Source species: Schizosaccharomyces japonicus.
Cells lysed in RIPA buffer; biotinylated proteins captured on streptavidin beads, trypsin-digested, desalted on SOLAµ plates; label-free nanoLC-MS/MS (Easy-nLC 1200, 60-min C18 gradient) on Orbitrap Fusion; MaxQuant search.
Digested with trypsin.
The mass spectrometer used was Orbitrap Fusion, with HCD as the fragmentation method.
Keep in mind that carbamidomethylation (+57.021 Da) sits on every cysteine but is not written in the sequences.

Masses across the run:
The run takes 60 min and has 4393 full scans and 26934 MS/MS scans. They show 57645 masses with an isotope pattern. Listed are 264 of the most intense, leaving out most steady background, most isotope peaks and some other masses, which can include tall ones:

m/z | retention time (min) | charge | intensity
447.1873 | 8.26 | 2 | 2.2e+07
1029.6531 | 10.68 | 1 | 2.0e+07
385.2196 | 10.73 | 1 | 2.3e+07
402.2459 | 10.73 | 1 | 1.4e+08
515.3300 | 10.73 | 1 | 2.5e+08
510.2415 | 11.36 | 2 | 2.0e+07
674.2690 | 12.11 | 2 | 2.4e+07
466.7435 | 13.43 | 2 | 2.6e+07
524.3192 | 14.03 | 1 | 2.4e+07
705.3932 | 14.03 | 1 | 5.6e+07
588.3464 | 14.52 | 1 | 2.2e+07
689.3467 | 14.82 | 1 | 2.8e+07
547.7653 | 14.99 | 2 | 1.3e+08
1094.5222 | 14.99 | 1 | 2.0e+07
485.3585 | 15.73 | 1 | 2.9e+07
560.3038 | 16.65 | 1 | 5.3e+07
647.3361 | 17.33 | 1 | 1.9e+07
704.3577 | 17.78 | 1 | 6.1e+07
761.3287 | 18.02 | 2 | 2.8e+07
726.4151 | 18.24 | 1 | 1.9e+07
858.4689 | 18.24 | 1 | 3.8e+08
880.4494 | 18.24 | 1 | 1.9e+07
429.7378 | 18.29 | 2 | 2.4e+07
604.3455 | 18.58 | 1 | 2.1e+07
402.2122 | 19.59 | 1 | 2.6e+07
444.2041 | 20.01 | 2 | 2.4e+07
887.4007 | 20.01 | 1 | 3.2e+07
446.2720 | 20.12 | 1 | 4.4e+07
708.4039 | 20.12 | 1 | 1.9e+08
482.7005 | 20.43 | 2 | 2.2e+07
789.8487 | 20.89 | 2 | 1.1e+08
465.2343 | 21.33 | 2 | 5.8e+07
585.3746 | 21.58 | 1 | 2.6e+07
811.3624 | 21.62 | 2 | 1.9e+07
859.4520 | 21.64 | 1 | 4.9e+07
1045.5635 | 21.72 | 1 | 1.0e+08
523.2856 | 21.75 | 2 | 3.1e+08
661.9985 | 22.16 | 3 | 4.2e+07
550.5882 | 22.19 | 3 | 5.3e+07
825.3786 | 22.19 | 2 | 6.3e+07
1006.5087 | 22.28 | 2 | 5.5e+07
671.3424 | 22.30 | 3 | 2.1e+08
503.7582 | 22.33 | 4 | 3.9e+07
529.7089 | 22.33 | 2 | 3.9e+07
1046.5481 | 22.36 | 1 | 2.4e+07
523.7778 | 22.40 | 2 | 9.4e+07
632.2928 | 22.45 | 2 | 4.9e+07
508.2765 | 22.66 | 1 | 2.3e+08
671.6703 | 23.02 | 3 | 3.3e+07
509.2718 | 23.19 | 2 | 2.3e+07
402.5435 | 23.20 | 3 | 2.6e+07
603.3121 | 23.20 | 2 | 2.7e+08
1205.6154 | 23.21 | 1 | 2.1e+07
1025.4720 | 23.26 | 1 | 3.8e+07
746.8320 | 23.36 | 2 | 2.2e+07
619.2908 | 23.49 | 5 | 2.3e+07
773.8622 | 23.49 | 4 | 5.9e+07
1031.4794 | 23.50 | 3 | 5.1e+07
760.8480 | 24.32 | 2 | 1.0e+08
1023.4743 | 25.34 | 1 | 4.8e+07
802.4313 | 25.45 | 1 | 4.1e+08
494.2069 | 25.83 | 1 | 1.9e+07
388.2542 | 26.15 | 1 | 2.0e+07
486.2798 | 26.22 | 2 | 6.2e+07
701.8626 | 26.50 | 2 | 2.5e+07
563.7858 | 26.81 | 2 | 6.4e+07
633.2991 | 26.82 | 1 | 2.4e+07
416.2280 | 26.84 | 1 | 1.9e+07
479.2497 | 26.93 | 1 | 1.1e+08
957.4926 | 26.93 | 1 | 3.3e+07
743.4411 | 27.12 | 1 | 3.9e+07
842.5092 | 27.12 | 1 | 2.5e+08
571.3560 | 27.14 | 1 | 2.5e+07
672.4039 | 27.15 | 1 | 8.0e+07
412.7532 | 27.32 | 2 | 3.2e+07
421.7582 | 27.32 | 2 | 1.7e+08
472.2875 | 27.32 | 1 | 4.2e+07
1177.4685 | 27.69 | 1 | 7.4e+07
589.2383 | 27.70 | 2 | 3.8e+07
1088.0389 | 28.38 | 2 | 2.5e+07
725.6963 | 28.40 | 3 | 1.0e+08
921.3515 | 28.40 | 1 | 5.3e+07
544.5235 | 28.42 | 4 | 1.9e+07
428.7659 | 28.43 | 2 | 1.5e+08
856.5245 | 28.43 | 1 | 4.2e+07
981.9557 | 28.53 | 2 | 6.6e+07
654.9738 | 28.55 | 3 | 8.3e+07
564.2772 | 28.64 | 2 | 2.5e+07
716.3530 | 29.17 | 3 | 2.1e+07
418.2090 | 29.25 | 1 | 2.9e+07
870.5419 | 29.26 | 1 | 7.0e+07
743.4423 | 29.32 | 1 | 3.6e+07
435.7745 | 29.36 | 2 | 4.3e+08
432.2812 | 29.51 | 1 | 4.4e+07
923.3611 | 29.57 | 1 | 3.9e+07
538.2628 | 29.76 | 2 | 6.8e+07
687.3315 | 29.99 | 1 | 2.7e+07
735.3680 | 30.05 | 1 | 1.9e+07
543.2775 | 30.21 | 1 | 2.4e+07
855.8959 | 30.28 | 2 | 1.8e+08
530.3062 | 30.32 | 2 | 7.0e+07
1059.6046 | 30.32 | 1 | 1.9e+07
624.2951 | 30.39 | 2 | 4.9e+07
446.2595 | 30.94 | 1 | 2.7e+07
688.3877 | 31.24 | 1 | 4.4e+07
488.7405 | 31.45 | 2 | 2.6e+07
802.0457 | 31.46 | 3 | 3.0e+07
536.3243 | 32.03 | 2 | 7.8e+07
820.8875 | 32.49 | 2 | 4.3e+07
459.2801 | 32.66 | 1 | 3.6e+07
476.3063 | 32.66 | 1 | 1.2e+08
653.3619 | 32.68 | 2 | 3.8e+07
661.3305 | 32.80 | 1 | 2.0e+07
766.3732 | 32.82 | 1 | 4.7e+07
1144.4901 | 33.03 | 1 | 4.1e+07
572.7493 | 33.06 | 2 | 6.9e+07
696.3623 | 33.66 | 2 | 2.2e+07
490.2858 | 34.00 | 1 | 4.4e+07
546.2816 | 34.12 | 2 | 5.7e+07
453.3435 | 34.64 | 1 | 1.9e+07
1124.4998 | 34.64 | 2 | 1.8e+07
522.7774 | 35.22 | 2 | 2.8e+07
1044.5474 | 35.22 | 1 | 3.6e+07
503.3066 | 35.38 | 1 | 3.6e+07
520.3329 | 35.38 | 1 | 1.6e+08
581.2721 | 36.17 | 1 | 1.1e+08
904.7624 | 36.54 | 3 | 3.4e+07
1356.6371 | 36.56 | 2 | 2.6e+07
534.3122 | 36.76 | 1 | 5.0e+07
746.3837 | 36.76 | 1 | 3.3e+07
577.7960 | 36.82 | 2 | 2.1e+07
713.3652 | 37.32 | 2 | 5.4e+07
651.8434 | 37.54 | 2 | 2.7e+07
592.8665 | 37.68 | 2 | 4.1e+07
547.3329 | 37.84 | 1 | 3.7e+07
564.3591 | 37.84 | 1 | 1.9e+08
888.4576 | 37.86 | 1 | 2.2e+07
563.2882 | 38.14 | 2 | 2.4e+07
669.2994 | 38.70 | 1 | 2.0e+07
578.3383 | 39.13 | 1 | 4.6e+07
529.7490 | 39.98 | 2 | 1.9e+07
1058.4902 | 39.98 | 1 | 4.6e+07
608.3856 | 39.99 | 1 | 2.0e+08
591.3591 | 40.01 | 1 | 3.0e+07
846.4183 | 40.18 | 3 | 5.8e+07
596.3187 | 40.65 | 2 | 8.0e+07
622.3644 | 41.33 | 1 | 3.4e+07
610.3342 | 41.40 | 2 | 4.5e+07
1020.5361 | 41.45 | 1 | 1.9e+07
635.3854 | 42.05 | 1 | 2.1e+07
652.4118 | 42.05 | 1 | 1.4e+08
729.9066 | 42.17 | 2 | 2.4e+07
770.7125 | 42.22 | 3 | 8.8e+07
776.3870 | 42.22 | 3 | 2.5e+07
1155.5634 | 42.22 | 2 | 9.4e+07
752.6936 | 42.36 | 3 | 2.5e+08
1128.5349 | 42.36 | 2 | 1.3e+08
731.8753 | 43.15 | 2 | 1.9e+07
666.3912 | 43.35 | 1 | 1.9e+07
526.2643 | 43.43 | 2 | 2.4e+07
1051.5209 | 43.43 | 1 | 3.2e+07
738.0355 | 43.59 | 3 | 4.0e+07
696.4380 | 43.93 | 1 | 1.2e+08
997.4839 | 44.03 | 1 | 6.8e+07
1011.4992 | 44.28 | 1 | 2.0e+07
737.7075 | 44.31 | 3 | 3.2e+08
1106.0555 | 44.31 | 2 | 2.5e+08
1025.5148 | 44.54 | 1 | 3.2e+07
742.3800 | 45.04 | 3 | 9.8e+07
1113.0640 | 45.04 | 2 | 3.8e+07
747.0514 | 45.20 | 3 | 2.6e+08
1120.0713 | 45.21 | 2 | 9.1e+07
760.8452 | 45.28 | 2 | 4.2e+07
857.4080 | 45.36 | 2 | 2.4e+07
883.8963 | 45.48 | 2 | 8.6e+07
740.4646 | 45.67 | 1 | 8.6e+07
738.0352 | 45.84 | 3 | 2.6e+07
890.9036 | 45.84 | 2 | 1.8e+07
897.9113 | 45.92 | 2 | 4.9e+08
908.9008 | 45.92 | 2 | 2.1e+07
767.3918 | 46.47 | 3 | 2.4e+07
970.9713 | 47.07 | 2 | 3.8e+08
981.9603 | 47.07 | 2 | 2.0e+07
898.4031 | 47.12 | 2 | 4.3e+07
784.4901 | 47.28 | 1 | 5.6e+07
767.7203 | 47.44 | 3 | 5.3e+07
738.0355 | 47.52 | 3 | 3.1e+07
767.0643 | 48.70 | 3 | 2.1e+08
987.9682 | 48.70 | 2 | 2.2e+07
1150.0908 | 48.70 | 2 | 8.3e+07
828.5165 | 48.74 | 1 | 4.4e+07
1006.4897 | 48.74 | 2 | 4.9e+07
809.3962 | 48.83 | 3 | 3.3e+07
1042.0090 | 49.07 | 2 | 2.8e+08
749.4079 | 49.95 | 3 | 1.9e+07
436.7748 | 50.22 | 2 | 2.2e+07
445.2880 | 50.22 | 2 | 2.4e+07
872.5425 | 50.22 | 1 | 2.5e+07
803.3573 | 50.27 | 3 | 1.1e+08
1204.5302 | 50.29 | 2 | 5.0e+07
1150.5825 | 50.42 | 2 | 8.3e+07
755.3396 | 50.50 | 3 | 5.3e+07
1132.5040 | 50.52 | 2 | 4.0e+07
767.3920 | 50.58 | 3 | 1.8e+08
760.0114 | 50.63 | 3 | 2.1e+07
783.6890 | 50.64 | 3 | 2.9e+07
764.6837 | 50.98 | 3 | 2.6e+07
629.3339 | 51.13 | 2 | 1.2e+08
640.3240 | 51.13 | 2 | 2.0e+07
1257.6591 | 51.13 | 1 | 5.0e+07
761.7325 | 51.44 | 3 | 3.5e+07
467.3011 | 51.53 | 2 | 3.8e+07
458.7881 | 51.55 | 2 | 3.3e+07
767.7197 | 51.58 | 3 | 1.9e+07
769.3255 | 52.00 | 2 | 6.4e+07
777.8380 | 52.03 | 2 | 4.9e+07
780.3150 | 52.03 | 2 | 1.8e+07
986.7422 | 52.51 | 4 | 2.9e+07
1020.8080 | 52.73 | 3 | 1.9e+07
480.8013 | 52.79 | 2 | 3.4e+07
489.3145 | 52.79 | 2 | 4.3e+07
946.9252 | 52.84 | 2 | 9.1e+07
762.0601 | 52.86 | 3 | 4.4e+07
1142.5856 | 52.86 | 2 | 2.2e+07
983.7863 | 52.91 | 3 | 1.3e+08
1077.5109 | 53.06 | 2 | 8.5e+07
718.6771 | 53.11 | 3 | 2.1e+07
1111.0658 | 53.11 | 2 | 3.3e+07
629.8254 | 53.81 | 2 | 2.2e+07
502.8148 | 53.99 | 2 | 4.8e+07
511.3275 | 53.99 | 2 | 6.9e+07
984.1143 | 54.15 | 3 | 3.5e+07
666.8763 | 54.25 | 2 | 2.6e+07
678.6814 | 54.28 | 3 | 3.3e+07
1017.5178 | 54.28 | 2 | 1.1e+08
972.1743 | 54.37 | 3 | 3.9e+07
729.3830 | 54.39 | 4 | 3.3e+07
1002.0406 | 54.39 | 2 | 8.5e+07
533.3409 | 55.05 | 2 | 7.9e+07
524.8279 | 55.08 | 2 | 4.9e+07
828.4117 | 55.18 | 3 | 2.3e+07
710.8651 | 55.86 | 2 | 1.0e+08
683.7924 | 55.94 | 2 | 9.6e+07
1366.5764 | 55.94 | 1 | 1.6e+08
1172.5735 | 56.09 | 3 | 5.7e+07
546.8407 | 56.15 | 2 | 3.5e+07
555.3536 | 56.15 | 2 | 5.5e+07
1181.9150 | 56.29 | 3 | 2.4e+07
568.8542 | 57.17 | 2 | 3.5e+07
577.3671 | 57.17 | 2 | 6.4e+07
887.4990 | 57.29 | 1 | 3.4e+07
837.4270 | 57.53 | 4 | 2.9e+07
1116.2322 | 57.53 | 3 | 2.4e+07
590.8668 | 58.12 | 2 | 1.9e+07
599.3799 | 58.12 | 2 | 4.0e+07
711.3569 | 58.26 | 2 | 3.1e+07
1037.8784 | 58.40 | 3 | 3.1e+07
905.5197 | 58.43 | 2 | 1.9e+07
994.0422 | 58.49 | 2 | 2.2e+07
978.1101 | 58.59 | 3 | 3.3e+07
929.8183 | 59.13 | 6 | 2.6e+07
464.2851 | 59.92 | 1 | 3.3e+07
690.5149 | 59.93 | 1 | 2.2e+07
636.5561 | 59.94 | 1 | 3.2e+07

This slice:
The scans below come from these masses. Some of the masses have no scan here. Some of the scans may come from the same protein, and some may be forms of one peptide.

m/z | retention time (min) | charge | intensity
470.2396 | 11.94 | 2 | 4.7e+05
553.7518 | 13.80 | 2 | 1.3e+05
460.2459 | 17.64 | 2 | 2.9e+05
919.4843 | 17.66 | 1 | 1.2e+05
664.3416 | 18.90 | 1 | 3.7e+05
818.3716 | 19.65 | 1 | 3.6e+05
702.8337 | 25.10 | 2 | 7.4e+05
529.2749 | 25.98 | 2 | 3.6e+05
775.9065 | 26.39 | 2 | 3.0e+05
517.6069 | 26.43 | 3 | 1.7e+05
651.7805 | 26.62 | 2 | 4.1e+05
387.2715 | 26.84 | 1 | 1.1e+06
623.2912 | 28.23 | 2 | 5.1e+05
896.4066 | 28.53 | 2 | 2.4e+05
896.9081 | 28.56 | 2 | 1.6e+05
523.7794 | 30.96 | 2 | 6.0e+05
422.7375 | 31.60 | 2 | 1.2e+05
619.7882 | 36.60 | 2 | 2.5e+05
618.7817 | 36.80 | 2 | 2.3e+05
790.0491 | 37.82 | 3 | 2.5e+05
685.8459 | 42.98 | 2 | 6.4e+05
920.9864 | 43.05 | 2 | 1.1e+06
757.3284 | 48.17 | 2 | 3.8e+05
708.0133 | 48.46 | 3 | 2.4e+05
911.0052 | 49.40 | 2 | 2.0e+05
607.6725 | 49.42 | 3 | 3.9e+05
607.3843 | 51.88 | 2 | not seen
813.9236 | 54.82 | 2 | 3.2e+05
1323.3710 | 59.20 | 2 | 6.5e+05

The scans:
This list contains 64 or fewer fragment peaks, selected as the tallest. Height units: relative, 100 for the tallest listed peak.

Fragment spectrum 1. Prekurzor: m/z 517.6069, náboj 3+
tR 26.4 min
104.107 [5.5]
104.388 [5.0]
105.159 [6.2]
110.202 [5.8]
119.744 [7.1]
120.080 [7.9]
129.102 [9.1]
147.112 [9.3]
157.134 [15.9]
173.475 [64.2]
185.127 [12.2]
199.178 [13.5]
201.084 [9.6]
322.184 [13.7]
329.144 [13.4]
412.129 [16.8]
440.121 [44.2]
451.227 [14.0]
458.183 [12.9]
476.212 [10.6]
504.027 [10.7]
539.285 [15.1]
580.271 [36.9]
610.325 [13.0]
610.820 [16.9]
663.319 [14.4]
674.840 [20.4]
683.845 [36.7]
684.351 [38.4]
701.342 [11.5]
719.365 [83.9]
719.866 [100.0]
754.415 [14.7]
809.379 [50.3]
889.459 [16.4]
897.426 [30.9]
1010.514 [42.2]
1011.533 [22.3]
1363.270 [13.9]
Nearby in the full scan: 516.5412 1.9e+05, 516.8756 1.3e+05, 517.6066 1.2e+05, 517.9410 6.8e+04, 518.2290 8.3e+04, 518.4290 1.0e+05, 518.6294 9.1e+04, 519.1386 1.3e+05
Matched peaks:
129.102	y1-H2O
147.112	y1
157.134	a2
185.127	b2
329.144	int(AEQ)
539.285	y4
610.325	y10-H2O 2+
674.840	y11-H2O 2+
683.845	y11 2+
684.351	y11 2+ isotope
719.365	y12 2+
719.866	y12 2+ isotope
897.426	y7
1010.514	y8
Plausible peptides: {"IAEQVLDKDTYQK": 0.99}

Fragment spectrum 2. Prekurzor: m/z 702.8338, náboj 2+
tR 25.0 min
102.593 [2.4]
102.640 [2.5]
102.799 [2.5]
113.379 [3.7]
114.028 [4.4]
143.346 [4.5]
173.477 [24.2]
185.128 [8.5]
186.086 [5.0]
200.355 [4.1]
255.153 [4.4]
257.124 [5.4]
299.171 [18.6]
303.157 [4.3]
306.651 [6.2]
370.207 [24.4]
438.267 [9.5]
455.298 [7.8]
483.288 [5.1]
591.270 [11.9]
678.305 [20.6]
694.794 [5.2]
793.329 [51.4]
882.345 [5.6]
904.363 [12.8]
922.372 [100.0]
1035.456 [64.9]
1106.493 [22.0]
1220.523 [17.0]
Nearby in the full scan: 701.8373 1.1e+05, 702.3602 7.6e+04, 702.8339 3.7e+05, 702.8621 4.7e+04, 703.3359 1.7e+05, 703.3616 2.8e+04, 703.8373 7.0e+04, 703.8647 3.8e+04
Matched peaks:
185.128	b2
186.086	int(AN)
257.124	int(ANA)
299.171	b3
370.207	b4
455.298	a5
483.288	b5
591.270	y5
678.305	y6
793.329	y7
904.363	y8-H2O
922.372	y8
1035.456	y9
1106.493	y10
Plausible peptides: {"LANALEDSSEEAR": 0.99}

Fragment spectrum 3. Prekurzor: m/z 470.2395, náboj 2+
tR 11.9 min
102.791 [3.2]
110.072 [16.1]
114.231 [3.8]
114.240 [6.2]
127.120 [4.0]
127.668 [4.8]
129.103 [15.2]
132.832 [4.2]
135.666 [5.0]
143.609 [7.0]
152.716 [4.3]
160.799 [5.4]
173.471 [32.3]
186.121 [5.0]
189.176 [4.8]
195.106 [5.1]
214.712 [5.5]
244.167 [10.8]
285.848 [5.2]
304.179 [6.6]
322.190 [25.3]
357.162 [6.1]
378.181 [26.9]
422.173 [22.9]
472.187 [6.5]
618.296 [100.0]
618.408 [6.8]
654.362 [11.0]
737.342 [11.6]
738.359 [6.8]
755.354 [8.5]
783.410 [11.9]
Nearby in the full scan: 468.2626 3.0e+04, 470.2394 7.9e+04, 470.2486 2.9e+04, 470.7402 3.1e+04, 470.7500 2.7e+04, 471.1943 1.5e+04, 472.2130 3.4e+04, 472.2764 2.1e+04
Matched peaks:
110.072	immonium H
129.103	y1-H2O
304.179	b3-H2O
322.190	b3
357.162	int(PVC)
378.181	y6 2+
422.173	y3
472.187	int(PVCD)
618.296	y5
737.342	y6-H2O
755.354	y6
Plausible peptides: {"ALHPVCDK": 0.60}

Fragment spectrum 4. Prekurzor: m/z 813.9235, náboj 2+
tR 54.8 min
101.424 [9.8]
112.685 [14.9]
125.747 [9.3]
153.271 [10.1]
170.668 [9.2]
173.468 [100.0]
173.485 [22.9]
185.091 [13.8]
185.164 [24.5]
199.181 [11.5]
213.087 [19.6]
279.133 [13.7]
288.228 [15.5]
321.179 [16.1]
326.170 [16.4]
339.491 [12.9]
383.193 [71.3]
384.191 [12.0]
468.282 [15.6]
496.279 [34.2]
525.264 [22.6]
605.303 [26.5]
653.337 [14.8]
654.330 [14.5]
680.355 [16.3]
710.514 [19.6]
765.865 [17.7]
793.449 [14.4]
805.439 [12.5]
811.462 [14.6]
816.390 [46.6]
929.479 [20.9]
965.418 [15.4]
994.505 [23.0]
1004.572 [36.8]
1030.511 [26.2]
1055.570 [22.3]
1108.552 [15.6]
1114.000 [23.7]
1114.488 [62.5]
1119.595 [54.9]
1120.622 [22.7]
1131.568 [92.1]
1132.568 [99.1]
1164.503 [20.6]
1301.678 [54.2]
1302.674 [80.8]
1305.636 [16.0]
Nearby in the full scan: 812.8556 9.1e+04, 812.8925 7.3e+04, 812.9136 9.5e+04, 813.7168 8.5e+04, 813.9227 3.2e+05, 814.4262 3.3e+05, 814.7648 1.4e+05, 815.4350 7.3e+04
Matched peaks:
185.091	a2
213.087	b2
321.179	y3
326.170	b3
383.193	b4
468.282	a5
496.279	b5
525.264	y5
653.337	y6
680.355	b7-H2O
793.449	b8-H2O
811.462	b8
816.390	y7
929.479	y8
1030.511	y9
1131.568	y10
1132.568	y10 isotope
1301.678	y12
1302.674	y12 isotope
Plausible peptides: {"DPIGITTLYQGFSSK": 0.99}

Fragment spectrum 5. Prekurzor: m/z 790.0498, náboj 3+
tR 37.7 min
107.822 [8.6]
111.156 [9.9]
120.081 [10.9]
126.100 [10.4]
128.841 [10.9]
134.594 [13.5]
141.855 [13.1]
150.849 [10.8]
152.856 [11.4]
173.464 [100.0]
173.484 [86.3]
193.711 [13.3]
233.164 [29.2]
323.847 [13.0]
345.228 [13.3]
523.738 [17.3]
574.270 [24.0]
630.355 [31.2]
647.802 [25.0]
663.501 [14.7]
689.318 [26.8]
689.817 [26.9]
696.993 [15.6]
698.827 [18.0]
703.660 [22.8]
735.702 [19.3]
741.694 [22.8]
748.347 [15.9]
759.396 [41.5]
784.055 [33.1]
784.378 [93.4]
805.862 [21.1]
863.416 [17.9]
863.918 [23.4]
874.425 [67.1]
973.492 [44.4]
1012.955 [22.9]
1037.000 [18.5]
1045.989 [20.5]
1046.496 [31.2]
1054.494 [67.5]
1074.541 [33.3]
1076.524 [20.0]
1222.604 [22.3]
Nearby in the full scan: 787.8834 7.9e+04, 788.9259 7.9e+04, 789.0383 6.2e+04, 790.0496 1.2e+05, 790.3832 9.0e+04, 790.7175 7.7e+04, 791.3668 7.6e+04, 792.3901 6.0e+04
Matched peaks:
120.081	immonium F
233.164	a2
345.228	y3
523.738	b9 2+
574.270	b10 2+
630.355	y6
647.802	b11 2+
689.318	b12-H2O 2+
689.817	b12-H2O 2+ isotope
759.396	y7
784.055	precursor-H2O 3+
784.378	precursor-NH3 3+
863.416	y15 2+
863.918	y15 2+ isotope
874.425	y8
973.492	y9
1045.989	y19-NH3 2+
1046.496	b9
1054.494	y19 2+
1074.541	y10
Plausible peptides: {"FLGTSHHEHTFTVDEGLDAVR": 0.99}

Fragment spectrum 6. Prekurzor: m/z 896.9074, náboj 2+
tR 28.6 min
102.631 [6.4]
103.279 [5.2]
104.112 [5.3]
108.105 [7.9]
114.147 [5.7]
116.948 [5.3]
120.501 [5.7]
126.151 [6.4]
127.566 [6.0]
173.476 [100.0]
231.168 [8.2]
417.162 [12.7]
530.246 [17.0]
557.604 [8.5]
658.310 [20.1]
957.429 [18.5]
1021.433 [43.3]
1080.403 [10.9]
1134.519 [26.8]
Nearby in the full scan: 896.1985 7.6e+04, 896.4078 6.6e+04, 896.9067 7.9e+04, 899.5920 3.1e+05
Matched peaks:
417.162	b4
530.246	b5
658.310	b6
957.429	y9-CH4SO
1021.433	y9
1134.519	y10
Plausible peptides: {"DTAELQISDDQM[+15.9949]ANPK at M+1": 0.90}

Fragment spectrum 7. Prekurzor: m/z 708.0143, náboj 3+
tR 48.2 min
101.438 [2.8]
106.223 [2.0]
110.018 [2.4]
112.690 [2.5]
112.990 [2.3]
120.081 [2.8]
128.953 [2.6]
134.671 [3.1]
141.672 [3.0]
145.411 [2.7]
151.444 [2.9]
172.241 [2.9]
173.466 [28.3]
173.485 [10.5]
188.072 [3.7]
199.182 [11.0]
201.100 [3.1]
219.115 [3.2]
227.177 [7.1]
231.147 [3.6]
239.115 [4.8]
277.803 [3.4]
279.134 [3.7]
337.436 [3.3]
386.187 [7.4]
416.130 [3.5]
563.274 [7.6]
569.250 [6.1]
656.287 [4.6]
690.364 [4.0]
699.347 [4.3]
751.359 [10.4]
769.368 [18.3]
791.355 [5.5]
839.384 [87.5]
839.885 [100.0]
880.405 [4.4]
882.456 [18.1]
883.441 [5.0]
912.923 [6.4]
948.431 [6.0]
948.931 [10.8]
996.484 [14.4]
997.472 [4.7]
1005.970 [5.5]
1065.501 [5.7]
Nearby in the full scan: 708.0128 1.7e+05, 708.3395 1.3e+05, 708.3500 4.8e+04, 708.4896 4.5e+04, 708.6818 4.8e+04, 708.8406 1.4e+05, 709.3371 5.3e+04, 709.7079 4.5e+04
Matched peaks:
120.081	immonium F
199.182	a2
227.177	b2
563.274	y5
839.384	y15 2+
839.885	y15 2+ isotope
880.405	y8
912.923	y16 2+
948.431	y17 2+
948.931	y17 2+ isotope
996.484	y18-NH3 2+
Plausible peptides: {"IIAFPPGHFFDSETGETTR": 0.90}

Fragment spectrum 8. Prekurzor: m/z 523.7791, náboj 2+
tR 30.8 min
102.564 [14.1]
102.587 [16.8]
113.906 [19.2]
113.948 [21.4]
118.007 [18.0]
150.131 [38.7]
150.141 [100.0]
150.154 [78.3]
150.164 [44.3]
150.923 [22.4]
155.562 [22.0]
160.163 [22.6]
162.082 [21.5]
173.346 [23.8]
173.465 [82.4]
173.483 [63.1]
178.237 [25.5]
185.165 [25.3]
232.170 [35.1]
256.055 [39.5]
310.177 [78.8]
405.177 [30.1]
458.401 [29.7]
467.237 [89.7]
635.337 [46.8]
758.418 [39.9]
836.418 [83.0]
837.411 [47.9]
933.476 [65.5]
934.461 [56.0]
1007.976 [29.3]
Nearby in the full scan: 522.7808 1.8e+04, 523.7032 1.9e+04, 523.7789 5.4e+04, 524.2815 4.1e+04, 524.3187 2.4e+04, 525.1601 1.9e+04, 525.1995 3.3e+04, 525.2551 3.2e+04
Matched peaks:
310.177	y2
467.237	y8 2+
635.337	y5
836.418	y7
933.476	y8
Plausible peptides: {"IPSNPIDYK": 0.98}

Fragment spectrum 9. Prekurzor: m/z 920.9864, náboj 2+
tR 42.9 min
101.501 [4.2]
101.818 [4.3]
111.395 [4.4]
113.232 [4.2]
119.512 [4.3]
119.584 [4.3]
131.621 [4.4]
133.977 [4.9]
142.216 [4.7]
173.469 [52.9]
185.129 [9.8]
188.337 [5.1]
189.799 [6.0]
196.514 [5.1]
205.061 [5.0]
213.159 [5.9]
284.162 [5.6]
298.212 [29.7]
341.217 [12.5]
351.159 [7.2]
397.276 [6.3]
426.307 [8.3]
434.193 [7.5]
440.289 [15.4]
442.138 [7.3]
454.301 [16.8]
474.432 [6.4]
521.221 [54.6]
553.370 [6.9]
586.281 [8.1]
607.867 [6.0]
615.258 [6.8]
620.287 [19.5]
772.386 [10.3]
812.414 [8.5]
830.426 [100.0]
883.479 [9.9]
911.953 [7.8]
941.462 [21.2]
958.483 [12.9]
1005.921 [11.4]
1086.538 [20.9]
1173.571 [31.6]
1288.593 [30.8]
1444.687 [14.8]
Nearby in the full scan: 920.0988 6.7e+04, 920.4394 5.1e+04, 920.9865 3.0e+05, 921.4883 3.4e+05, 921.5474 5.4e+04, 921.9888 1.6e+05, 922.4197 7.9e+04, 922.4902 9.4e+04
Matched peaks:
185.129	b2
213.159	int(IV)
298.212	b3
341.217	int(AIVG)
397.276	b4
426.307	a5
434.193	y4
454.301	b5
521.221	y5
553.370	b6
620.287	y6
772.386	y16 2+
812.414	y8-H2O
830.426	y8
883.479	b10
941.462	y9-NH3
958.483	y9
1086.538	y11
1173.571	y12
1288.593	y13
1444.687	y15
Plausible peptides: {"LAIVGVDSGAQPLVSDDGK": 0.99}

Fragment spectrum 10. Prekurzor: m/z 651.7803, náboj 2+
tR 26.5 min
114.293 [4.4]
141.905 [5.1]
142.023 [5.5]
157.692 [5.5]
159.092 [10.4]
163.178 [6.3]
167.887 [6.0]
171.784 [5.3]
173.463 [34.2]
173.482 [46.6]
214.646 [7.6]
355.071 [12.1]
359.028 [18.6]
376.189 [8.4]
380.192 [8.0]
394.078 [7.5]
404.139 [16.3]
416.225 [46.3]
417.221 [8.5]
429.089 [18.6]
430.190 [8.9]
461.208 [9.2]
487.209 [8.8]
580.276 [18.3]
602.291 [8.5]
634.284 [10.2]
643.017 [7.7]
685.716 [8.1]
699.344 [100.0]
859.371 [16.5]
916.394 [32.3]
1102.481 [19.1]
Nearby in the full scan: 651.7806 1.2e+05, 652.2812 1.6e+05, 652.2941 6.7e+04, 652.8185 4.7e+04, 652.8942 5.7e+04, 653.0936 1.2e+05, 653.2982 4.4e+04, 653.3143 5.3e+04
Matched peaks:
159.092	immonium W
404.139	int(WGC)
416.225	y4
430.190	y8 2+
602.291	y6
699.344	y7
859.371	y8
916.394	y9
1102.481	y10
Plausible peptides: {"AEWGCPADPSGR": 0.99}

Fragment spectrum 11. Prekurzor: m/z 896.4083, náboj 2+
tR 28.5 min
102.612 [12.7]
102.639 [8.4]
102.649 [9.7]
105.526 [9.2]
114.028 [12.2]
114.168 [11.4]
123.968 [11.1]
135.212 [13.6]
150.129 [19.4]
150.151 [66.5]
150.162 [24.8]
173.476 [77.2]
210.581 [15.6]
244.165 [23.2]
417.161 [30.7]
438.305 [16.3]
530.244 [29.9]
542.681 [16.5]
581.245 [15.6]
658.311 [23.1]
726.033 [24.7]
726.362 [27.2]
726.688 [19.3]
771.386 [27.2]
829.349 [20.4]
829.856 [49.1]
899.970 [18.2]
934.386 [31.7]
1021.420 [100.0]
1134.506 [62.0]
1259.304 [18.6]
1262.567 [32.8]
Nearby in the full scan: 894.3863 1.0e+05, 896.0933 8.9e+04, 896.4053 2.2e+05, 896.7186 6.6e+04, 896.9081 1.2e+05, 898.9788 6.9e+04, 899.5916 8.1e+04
Matched peaks:
244.165	y2
417.161	b4
530.244	b5
771.386	b7
934.386	y8
1021.420	y9
1134.506	y10
1262.567	y11
Plausible peptides: {"DTAELQISDDQM[+15.9949]ANPK": 0.90}

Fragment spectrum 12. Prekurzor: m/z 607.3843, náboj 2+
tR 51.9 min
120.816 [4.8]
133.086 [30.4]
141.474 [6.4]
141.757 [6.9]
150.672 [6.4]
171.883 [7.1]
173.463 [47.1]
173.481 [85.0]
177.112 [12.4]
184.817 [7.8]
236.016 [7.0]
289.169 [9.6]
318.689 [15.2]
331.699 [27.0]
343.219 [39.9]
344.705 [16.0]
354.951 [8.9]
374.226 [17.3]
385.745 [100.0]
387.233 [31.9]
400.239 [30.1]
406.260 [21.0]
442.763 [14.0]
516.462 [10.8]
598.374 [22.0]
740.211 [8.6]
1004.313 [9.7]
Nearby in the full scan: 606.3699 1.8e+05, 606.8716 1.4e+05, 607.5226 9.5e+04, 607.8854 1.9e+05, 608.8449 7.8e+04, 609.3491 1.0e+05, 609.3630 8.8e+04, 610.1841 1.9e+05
Matched peaks: none
Plausible peptides: no reliable match

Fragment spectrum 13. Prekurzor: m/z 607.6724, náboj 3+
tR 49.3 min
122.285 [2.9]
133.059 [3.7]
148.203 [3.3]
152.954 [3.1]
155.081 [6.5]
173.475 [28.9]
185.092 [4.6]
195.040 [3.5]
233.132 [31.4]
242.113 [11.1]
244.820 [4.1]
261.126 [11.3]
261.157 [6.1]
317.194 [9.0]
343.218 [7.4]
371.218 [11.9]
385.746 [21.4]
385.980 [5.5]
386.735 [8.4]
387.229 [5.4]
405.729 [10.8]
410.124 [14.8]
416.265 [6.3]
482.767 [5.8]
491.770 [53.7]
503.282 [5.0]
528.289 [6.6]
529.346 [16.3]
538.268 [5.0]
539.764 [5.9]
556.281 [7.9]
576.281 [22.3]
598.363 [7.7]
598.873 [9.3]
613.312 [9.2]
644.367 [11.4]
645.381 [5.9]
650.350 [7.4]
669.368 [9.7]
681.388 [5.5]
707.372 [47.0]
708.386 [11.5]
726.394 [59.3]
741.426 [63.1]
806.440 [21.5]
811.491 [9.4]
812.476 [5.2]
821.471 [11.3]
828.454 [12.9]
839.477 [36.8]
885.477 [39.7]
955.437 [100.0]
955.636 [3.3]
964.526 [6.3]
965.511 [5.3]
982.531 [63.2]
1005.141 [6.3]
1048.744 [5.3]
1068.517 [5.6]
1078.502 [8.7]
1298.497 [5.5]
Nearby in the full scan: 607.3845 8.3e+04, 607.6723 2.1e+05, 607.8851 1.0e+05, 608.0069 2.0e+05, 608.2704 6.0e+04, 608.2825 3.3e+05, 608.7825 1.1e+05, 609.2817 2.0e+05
Matched peaks:
155.081	int(PG)
185.092	int(SP)
242.113	int(PGS)
317.194	y3
371.218	y7 2+
405.729	y8-H2O 2+
416.265	y4
482.767	y10-H2O 2+
491.770	y10 2+
528.289	a5
529.346	y5
538.268	b5-H2O
556.281	b5
644.367	y6
669.368	b6
708.386	b7-H2O
726.394	b7
741.426	y7
821.471	b8-H2O
828.454	y8
839.477	b8
885.477	y9
964.526	y10-H2O
965.511	y10-NH3
982.531	y10
Plausible peptides: {"LHSFAIGLPGSPDLVAAR": 0.99}

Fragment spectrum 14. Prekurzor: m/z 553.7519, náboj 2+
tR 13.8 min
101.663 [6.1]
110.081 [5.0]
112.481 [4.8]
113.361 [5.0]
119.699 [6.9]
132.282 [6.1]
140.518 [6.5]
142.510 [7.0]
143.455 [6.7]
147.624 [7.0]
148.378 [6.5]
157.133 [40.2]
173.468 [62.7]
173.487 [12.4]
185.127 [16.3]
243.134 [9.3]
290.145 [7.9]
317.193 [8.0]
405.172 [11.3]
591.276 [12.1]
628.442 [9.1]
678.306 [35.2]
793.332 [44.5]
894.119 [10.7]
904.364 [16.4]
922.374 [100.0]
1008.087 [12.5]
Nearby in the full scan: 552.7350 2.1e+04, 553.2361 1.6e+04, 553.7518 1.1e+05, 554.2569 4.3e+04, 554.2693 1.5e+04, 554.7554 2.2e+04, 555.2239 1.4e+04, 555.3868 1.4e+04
Against scan 2, the neutral mass is about 298.16 Da lighter. The peaks in common include scan 2's y5, y6, y7 and y8. Moved by the same mass: scan 2's b5 to 185.127 (b2 here).
Matched peaks:
157.133	a2
185.127	b2
243.134	int(LE)
591.276	y5
678.306	y6
793.332	y7
904.364	y8-H2O
922.374	y8
Plausible peptides: {"ALEDSSEEAR": 0.90}

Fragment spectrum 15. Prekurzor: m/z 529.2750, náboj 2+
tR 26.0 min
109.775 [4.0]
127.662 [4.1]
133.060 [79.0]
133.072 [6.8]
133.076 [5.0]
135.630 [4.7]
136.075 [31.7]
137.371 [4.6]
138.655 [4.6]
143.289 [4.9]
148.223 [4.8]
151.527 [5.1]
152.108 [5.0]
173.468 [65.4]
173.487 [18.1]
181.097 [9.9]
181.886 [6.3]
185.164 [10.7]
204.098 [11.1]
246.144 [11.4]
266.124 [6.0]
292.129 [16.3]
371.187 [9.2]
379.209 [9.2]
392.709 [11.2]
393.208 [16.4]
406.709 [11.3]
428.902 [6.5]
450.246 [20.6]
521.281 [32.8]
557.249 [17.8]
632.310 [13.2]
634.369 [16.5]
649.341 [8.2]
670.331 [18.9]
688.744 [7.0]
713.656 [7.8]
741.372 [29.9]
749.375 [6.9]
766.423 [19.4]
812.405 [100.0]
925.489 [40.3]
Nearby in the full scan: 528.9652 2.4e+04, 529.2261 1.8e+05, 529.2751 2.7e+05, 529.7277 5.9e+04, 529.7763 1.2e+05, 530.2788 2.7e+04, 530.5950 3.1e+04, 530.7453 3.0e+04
Matched peaks:
133.060	y1
136.075	immonium Y
246.144	y2
266.124	int(AGH)
292.129	b2
371.187	b7 2+
379.209	int(AGHI)
406.709	b8 2+
557.249	b5
670.331	b6
741.372	b7
766.423	y8
812.405	b8
925.489	b9
Plausible peptides: {"YQAGHIAAIN": 0.99}

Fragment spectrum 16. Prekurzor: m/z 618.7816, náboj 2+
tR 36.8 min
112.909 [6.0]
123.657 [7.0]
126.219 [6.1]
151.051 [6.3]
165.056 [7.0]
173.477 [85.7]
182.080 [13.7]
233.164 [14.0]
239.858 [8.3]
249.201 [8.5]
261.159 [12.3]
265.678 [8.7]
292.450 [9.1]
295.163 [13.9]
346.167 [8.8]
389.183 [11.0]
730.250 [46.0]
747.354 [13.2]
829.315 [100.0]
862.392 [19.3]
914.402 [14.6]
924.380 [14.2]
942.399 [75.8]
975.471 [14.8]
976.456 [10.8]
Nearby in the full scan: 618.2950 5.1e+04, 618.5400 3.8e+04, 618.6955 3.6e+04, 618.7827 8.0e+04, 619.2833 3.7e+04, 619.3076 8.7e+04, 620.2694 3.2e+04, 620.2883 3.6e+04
Matched peaks:
182.080	y1
295.163	y2
730.250	b6
829.315	b7
914.402	a8
924.380	b8-H2O
942.399	b8
Plausible peptides: {"THSDCEVILY": 0.85}

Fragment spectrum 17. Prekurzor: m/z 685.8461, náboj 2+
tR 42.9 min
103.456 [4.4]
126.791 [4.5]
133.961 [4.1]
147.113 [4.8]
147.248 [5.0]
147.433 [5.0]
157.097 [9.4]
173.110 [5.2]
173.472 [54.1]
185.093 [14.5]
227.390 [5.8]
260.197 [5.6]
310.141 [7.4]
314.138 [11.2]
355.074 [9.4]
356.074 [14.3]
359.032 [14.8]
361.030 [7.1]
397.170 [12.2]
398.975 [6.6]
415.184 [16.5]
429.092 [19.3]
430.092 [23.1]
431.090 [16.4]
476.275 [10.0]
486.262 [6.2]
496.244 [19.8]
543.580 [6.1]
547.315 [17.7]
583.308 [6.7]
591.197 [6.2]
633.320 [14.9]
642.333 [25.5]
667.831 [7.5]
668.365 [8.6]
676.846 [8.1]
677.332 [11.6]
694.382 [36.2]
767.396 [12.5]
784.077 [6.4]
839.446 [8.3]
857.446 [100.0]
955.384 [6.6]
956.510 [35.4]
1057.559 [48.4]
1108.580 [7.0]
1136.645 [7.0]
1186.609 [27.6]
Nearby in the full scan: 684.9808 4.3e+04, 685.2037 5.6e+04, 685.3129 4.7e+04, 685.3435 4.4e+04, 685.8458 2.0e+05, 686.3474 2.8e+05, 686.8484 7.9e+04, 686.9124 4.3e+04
Matched peaks:
147.113	y1
157.097	a2
185.093	b2
260.197	y2
314.138	b3
397.170	b4-H2O
415.184	b4
476.275	y4
496.244	b5-H2O
547.315	y5
633.320	y11-H2O 2+
642.333	y11 2+
676.846	precursor-H2O 2+
677.332	precursor-NH3 2+
694.382	y6
839.446	y7-H2O
857.446	y7
956.510	y8
1057.559	y9
1186.609	y10
Plausible peptides: {"SPETVYFASELK": 0.99}

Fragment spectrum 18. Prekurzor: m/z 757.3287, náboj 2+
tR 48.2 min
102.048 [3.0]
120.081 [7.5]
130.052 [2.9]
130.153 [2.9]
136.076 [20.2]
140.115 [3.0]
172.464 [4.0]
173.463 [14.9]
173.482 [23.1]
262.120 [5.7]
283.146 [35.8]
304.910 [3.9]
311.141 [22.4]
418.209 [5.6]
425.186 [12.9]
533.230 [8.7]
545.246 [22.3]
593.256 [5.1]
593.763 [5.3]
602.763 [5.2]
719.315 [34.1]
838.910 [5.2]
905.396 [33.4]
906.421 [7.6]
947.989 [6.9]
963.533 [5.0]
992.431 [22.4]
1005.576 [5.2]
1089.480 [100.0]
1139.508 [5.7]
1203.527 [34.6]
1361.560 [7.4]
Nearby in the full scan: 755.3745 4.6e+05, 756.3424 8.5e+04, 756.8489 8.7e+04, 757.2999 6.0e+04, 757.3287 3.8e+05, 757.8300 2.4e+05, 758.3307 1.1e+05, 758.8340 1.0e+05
Matched peaks:
120.081	immonium F
136.076	immonium Y
262.120	int(FN)
283.146	a2
311.141	b2
418.209	y3
425.186	b3
533.230	y4
545.246	y8 2+
593.256	y9-H2O 2+
593.763	y9-H2O 2+ isotope
719.315	y5
905.396	y6
992.431	y7
1089.480	y8
1203.527	y9
Plausible peptides: {"YFNPSWWDENR": 0.99}

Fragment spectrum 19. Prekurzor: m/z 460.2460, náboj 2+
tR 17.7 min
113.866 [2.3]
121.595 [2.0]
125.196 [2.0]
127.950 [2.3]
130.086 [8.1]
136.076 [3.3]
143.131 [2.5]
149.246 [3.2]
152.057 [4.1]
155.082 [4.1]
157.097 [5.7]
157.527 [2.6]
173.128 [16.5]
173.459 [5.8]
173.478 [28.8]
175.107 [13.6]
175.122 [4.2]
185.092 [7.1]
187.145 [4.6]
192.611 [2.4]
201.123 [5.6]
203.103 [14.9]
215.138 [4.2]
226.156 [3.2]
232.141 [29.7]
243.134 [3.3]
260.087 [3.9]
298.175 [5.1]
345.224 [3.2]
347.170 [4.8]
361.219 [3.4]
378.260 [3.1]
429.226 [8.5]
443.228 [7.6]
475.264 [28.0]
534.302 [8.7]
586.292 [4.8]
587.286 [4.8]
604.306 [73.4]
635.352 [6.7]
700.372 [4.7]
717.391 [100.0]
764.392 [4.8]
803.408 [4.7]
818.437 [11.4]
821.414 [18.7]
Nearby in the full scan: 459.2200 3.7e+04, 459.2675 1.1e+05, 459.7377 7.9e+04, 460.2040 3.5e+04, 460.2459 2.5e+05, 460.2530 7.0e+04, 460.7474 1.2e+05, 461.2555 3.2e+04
Matched peaks:
175.107	a2
175.122	y1
185.092	b2-H2O
187.145	int(TL-CO)
203.103	b2
215.138	int(TL)
243.134	int(LE)
298.175	b3-H2O
361.219	y3
475.264	y4
586.292	y5-H2O
587.286	y5-NH3
604.306	y5
700.372	y6-NH3
717.391	y6
818.437	y7
Plausible peptides: {"TTLENSVR": 0.99}

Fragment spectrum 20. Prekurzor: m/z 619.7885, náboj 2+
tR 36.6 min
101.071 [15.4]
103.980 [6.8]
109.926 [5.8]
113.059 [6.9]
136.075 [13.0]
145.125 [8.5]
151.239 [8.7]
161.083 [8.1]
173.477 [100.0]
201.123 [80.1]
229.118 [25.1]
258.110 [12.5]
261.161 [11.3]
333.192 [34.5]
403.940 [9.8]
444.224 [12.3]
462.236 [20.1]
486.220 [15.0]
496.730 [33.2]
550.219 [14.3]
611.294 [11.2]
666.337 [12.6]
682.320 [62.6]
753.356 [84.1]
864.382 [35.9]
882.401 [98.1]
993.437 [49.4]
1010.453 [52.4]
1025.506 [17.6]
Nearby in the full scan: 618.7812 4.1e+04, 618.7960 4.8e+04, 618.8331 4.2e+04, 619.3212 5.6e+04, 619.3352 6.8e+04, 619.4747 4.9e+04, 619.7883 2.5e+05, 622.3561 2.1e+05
Matched peaks:
101.071	immonium Q
136.075	immonium Y
201.123	a2
229.118	b2
258.110	int(QE)
333.192	y2
444.224	y3-H2O
462.236	y3
486.220	b4
496.730	y8-H2O 2+
682.320	y5
753.356	y6
864.382	y7-H2O
882.401	y7
993.437	y8-NH3
1010.453	y8
Plausible peptides: {"DLQEAGYEWK": 0.99}

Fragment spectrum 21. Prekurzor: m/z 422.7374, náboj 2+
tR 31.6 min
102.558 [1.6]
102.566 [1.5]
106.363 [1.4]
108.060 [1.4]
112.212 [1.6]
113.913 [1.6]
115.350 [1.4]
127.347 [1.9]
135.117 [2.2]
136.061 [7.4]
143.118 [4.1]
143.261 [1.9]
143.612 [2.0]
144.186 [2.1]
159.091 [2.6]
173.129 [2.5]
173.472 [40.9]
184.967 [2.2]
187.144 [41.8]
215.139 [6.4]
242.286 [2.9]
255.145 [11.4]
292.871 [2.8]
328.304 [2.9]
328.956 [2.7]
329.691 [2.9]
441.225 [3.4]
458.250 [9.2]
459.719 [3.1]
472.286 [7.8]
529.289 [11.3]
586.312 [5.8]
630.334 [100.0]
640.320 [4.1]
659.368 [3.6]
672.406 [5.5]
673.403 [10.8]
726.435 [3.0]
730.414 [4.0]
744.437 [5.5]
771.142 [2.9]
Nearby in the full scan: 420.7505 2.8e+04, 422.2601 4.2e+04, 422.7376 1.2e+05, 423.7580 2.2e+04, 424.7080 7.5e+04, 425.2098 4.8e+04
Matched peaks:
159.091	immonium W
187.144	a2
215.139	b2
255.145	y2-NH3
441.225	y3-NH3
458.250	y3
529.289	y4
630.334	y5
Plausible peptides: {"TITAWPR": 0.80}

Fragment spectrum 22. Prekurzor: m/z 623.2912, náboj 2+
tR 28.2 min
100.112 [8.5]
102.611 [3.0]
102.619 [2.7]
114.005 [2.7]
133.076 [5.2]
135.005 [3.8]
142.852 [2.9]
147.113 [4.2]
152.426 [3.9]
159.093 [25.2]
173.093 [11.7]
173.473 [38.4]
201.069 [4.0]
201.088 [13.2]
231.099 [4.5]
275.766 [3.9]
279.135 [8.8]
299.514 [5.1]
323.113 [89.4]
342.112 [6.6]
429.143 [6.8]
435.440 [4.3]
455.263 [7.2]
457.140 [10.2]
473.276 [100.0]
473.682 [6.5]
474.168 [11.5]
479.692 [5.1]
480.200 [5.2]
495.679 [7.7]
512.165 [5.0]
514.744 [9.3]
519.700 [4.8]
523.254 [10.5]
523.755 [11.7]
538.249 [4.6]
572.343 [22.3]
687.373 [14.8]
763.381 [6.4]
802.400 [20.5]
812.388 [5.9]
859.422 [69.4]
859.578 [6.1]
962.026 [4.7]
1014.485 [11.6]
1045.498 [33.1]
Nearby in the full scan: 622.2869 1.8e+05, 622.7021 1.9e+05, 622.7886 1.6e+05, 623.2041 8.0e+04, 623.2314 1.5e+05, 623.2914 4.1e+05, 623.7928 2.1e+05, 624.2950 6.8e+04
Matched peaks:
147.113	y1
159.093	immonium W
173.093	a2
201.088	b2
455.263	y4-H2O
473.276	y4
474.168	int(WGDD)
514.744	y9-NH3 2+
523.254	y9 2+
523.755	y9 2+ isotope
572.343	y5
687.373	y6
802.400	y7
859.422	y8
1045.498	y9
Plausible peptides: {"AEWGDDVPQTK": 0.99}

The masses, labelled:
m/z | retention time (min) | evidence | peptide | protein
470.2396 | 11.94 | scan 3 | ALHPVCDK (uncertain) | asn1, if the peptide is right
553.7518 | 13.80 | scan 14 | ALEDSSEEAR | asn1
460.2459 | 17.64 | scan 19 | TTLENSVR | asn1
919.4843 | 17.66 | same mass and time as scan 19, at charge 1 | TTLENSVR | asn1
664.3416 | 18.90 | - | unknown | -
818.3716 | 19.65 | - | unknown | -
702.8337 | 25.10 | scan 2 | LANALEDSSEEAR | asn1
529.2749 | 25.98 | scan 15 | YQAGHIAAIN | asn1
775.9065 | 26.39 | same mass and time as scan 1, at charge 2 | IAEQVLDKDTYQK | D-lactate dehydratase (B6K6R6)
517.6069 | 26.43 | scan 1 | IAEQVLDKDTYQK | D-lactate dehydratase (B6K6R6)
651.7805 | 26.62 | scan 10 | AEWGCPADPSGR | asn1
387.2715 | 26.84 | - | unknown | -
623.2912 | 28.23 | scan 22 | AEWGDDVPQTK | asn1
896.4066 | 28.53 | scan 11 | DTAELQISDDQM[+15.9949]ANPK | asn1
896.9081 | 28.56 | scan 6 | DTAELQISDDQM[+15.9949]ANPK at M+1 | asn1
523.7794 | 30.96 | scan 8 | IPSNPIDYK | asn1
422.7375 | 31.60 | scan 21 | TITAWPR (uncertain) | asn1, if the peptide is right
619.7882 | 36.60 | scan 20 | DLQEAGYEWK | D-lactate dehydratase (B6K6R6)
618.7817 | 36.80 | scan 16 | THSDCEVILY | asn1
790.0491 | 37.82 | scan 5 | FLGTSHHEHTFTVDEGLDAVR | asn1
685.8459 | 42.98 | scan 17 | SPETVYFASELK | asn1
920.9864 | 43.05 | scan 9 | LAIVGVDSGAQPLVSDDGK | asn1
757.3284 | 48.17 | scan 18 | YFNPSWWDENR | asn1
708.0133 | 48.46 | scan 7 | IIAFPPGHFFDSETGETTR | asn1
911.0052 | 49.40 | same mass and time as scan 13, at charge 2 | LHSFAIGLPGSPDLVAAR | asn1
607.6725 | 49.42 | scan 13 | LHSFAIGLPGSPDLVAAR | asn1
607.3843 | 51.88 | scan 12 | unknown | -
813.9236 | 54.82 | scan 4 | DPIGITTLYQGFSSK | asn1
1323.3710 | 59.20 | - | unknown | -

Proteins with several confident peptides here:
- Scans 1 and 20: 2 peptides of D-lactate dehydratase (SJAG_04404, B6K6R6). These scans cover residues 136-145 and 171-183 of its 191 residues.
- Scans 2, 4, 5, 6, 7, 8, 9, 10, 11, 13, 14, 15, 16, 17, 18, 19 and 22: 16 peptides of asparagine synthase (glutamine-hydrolyzing) (asn1, B6K745). These scans cover residues 51-69, 96-105, 139-165, 174-212, 216-223, 256-268, 276-293, 298-318, 483-509 and 537-558 of its 558 residues. Scans 3 and 21 may belong here too.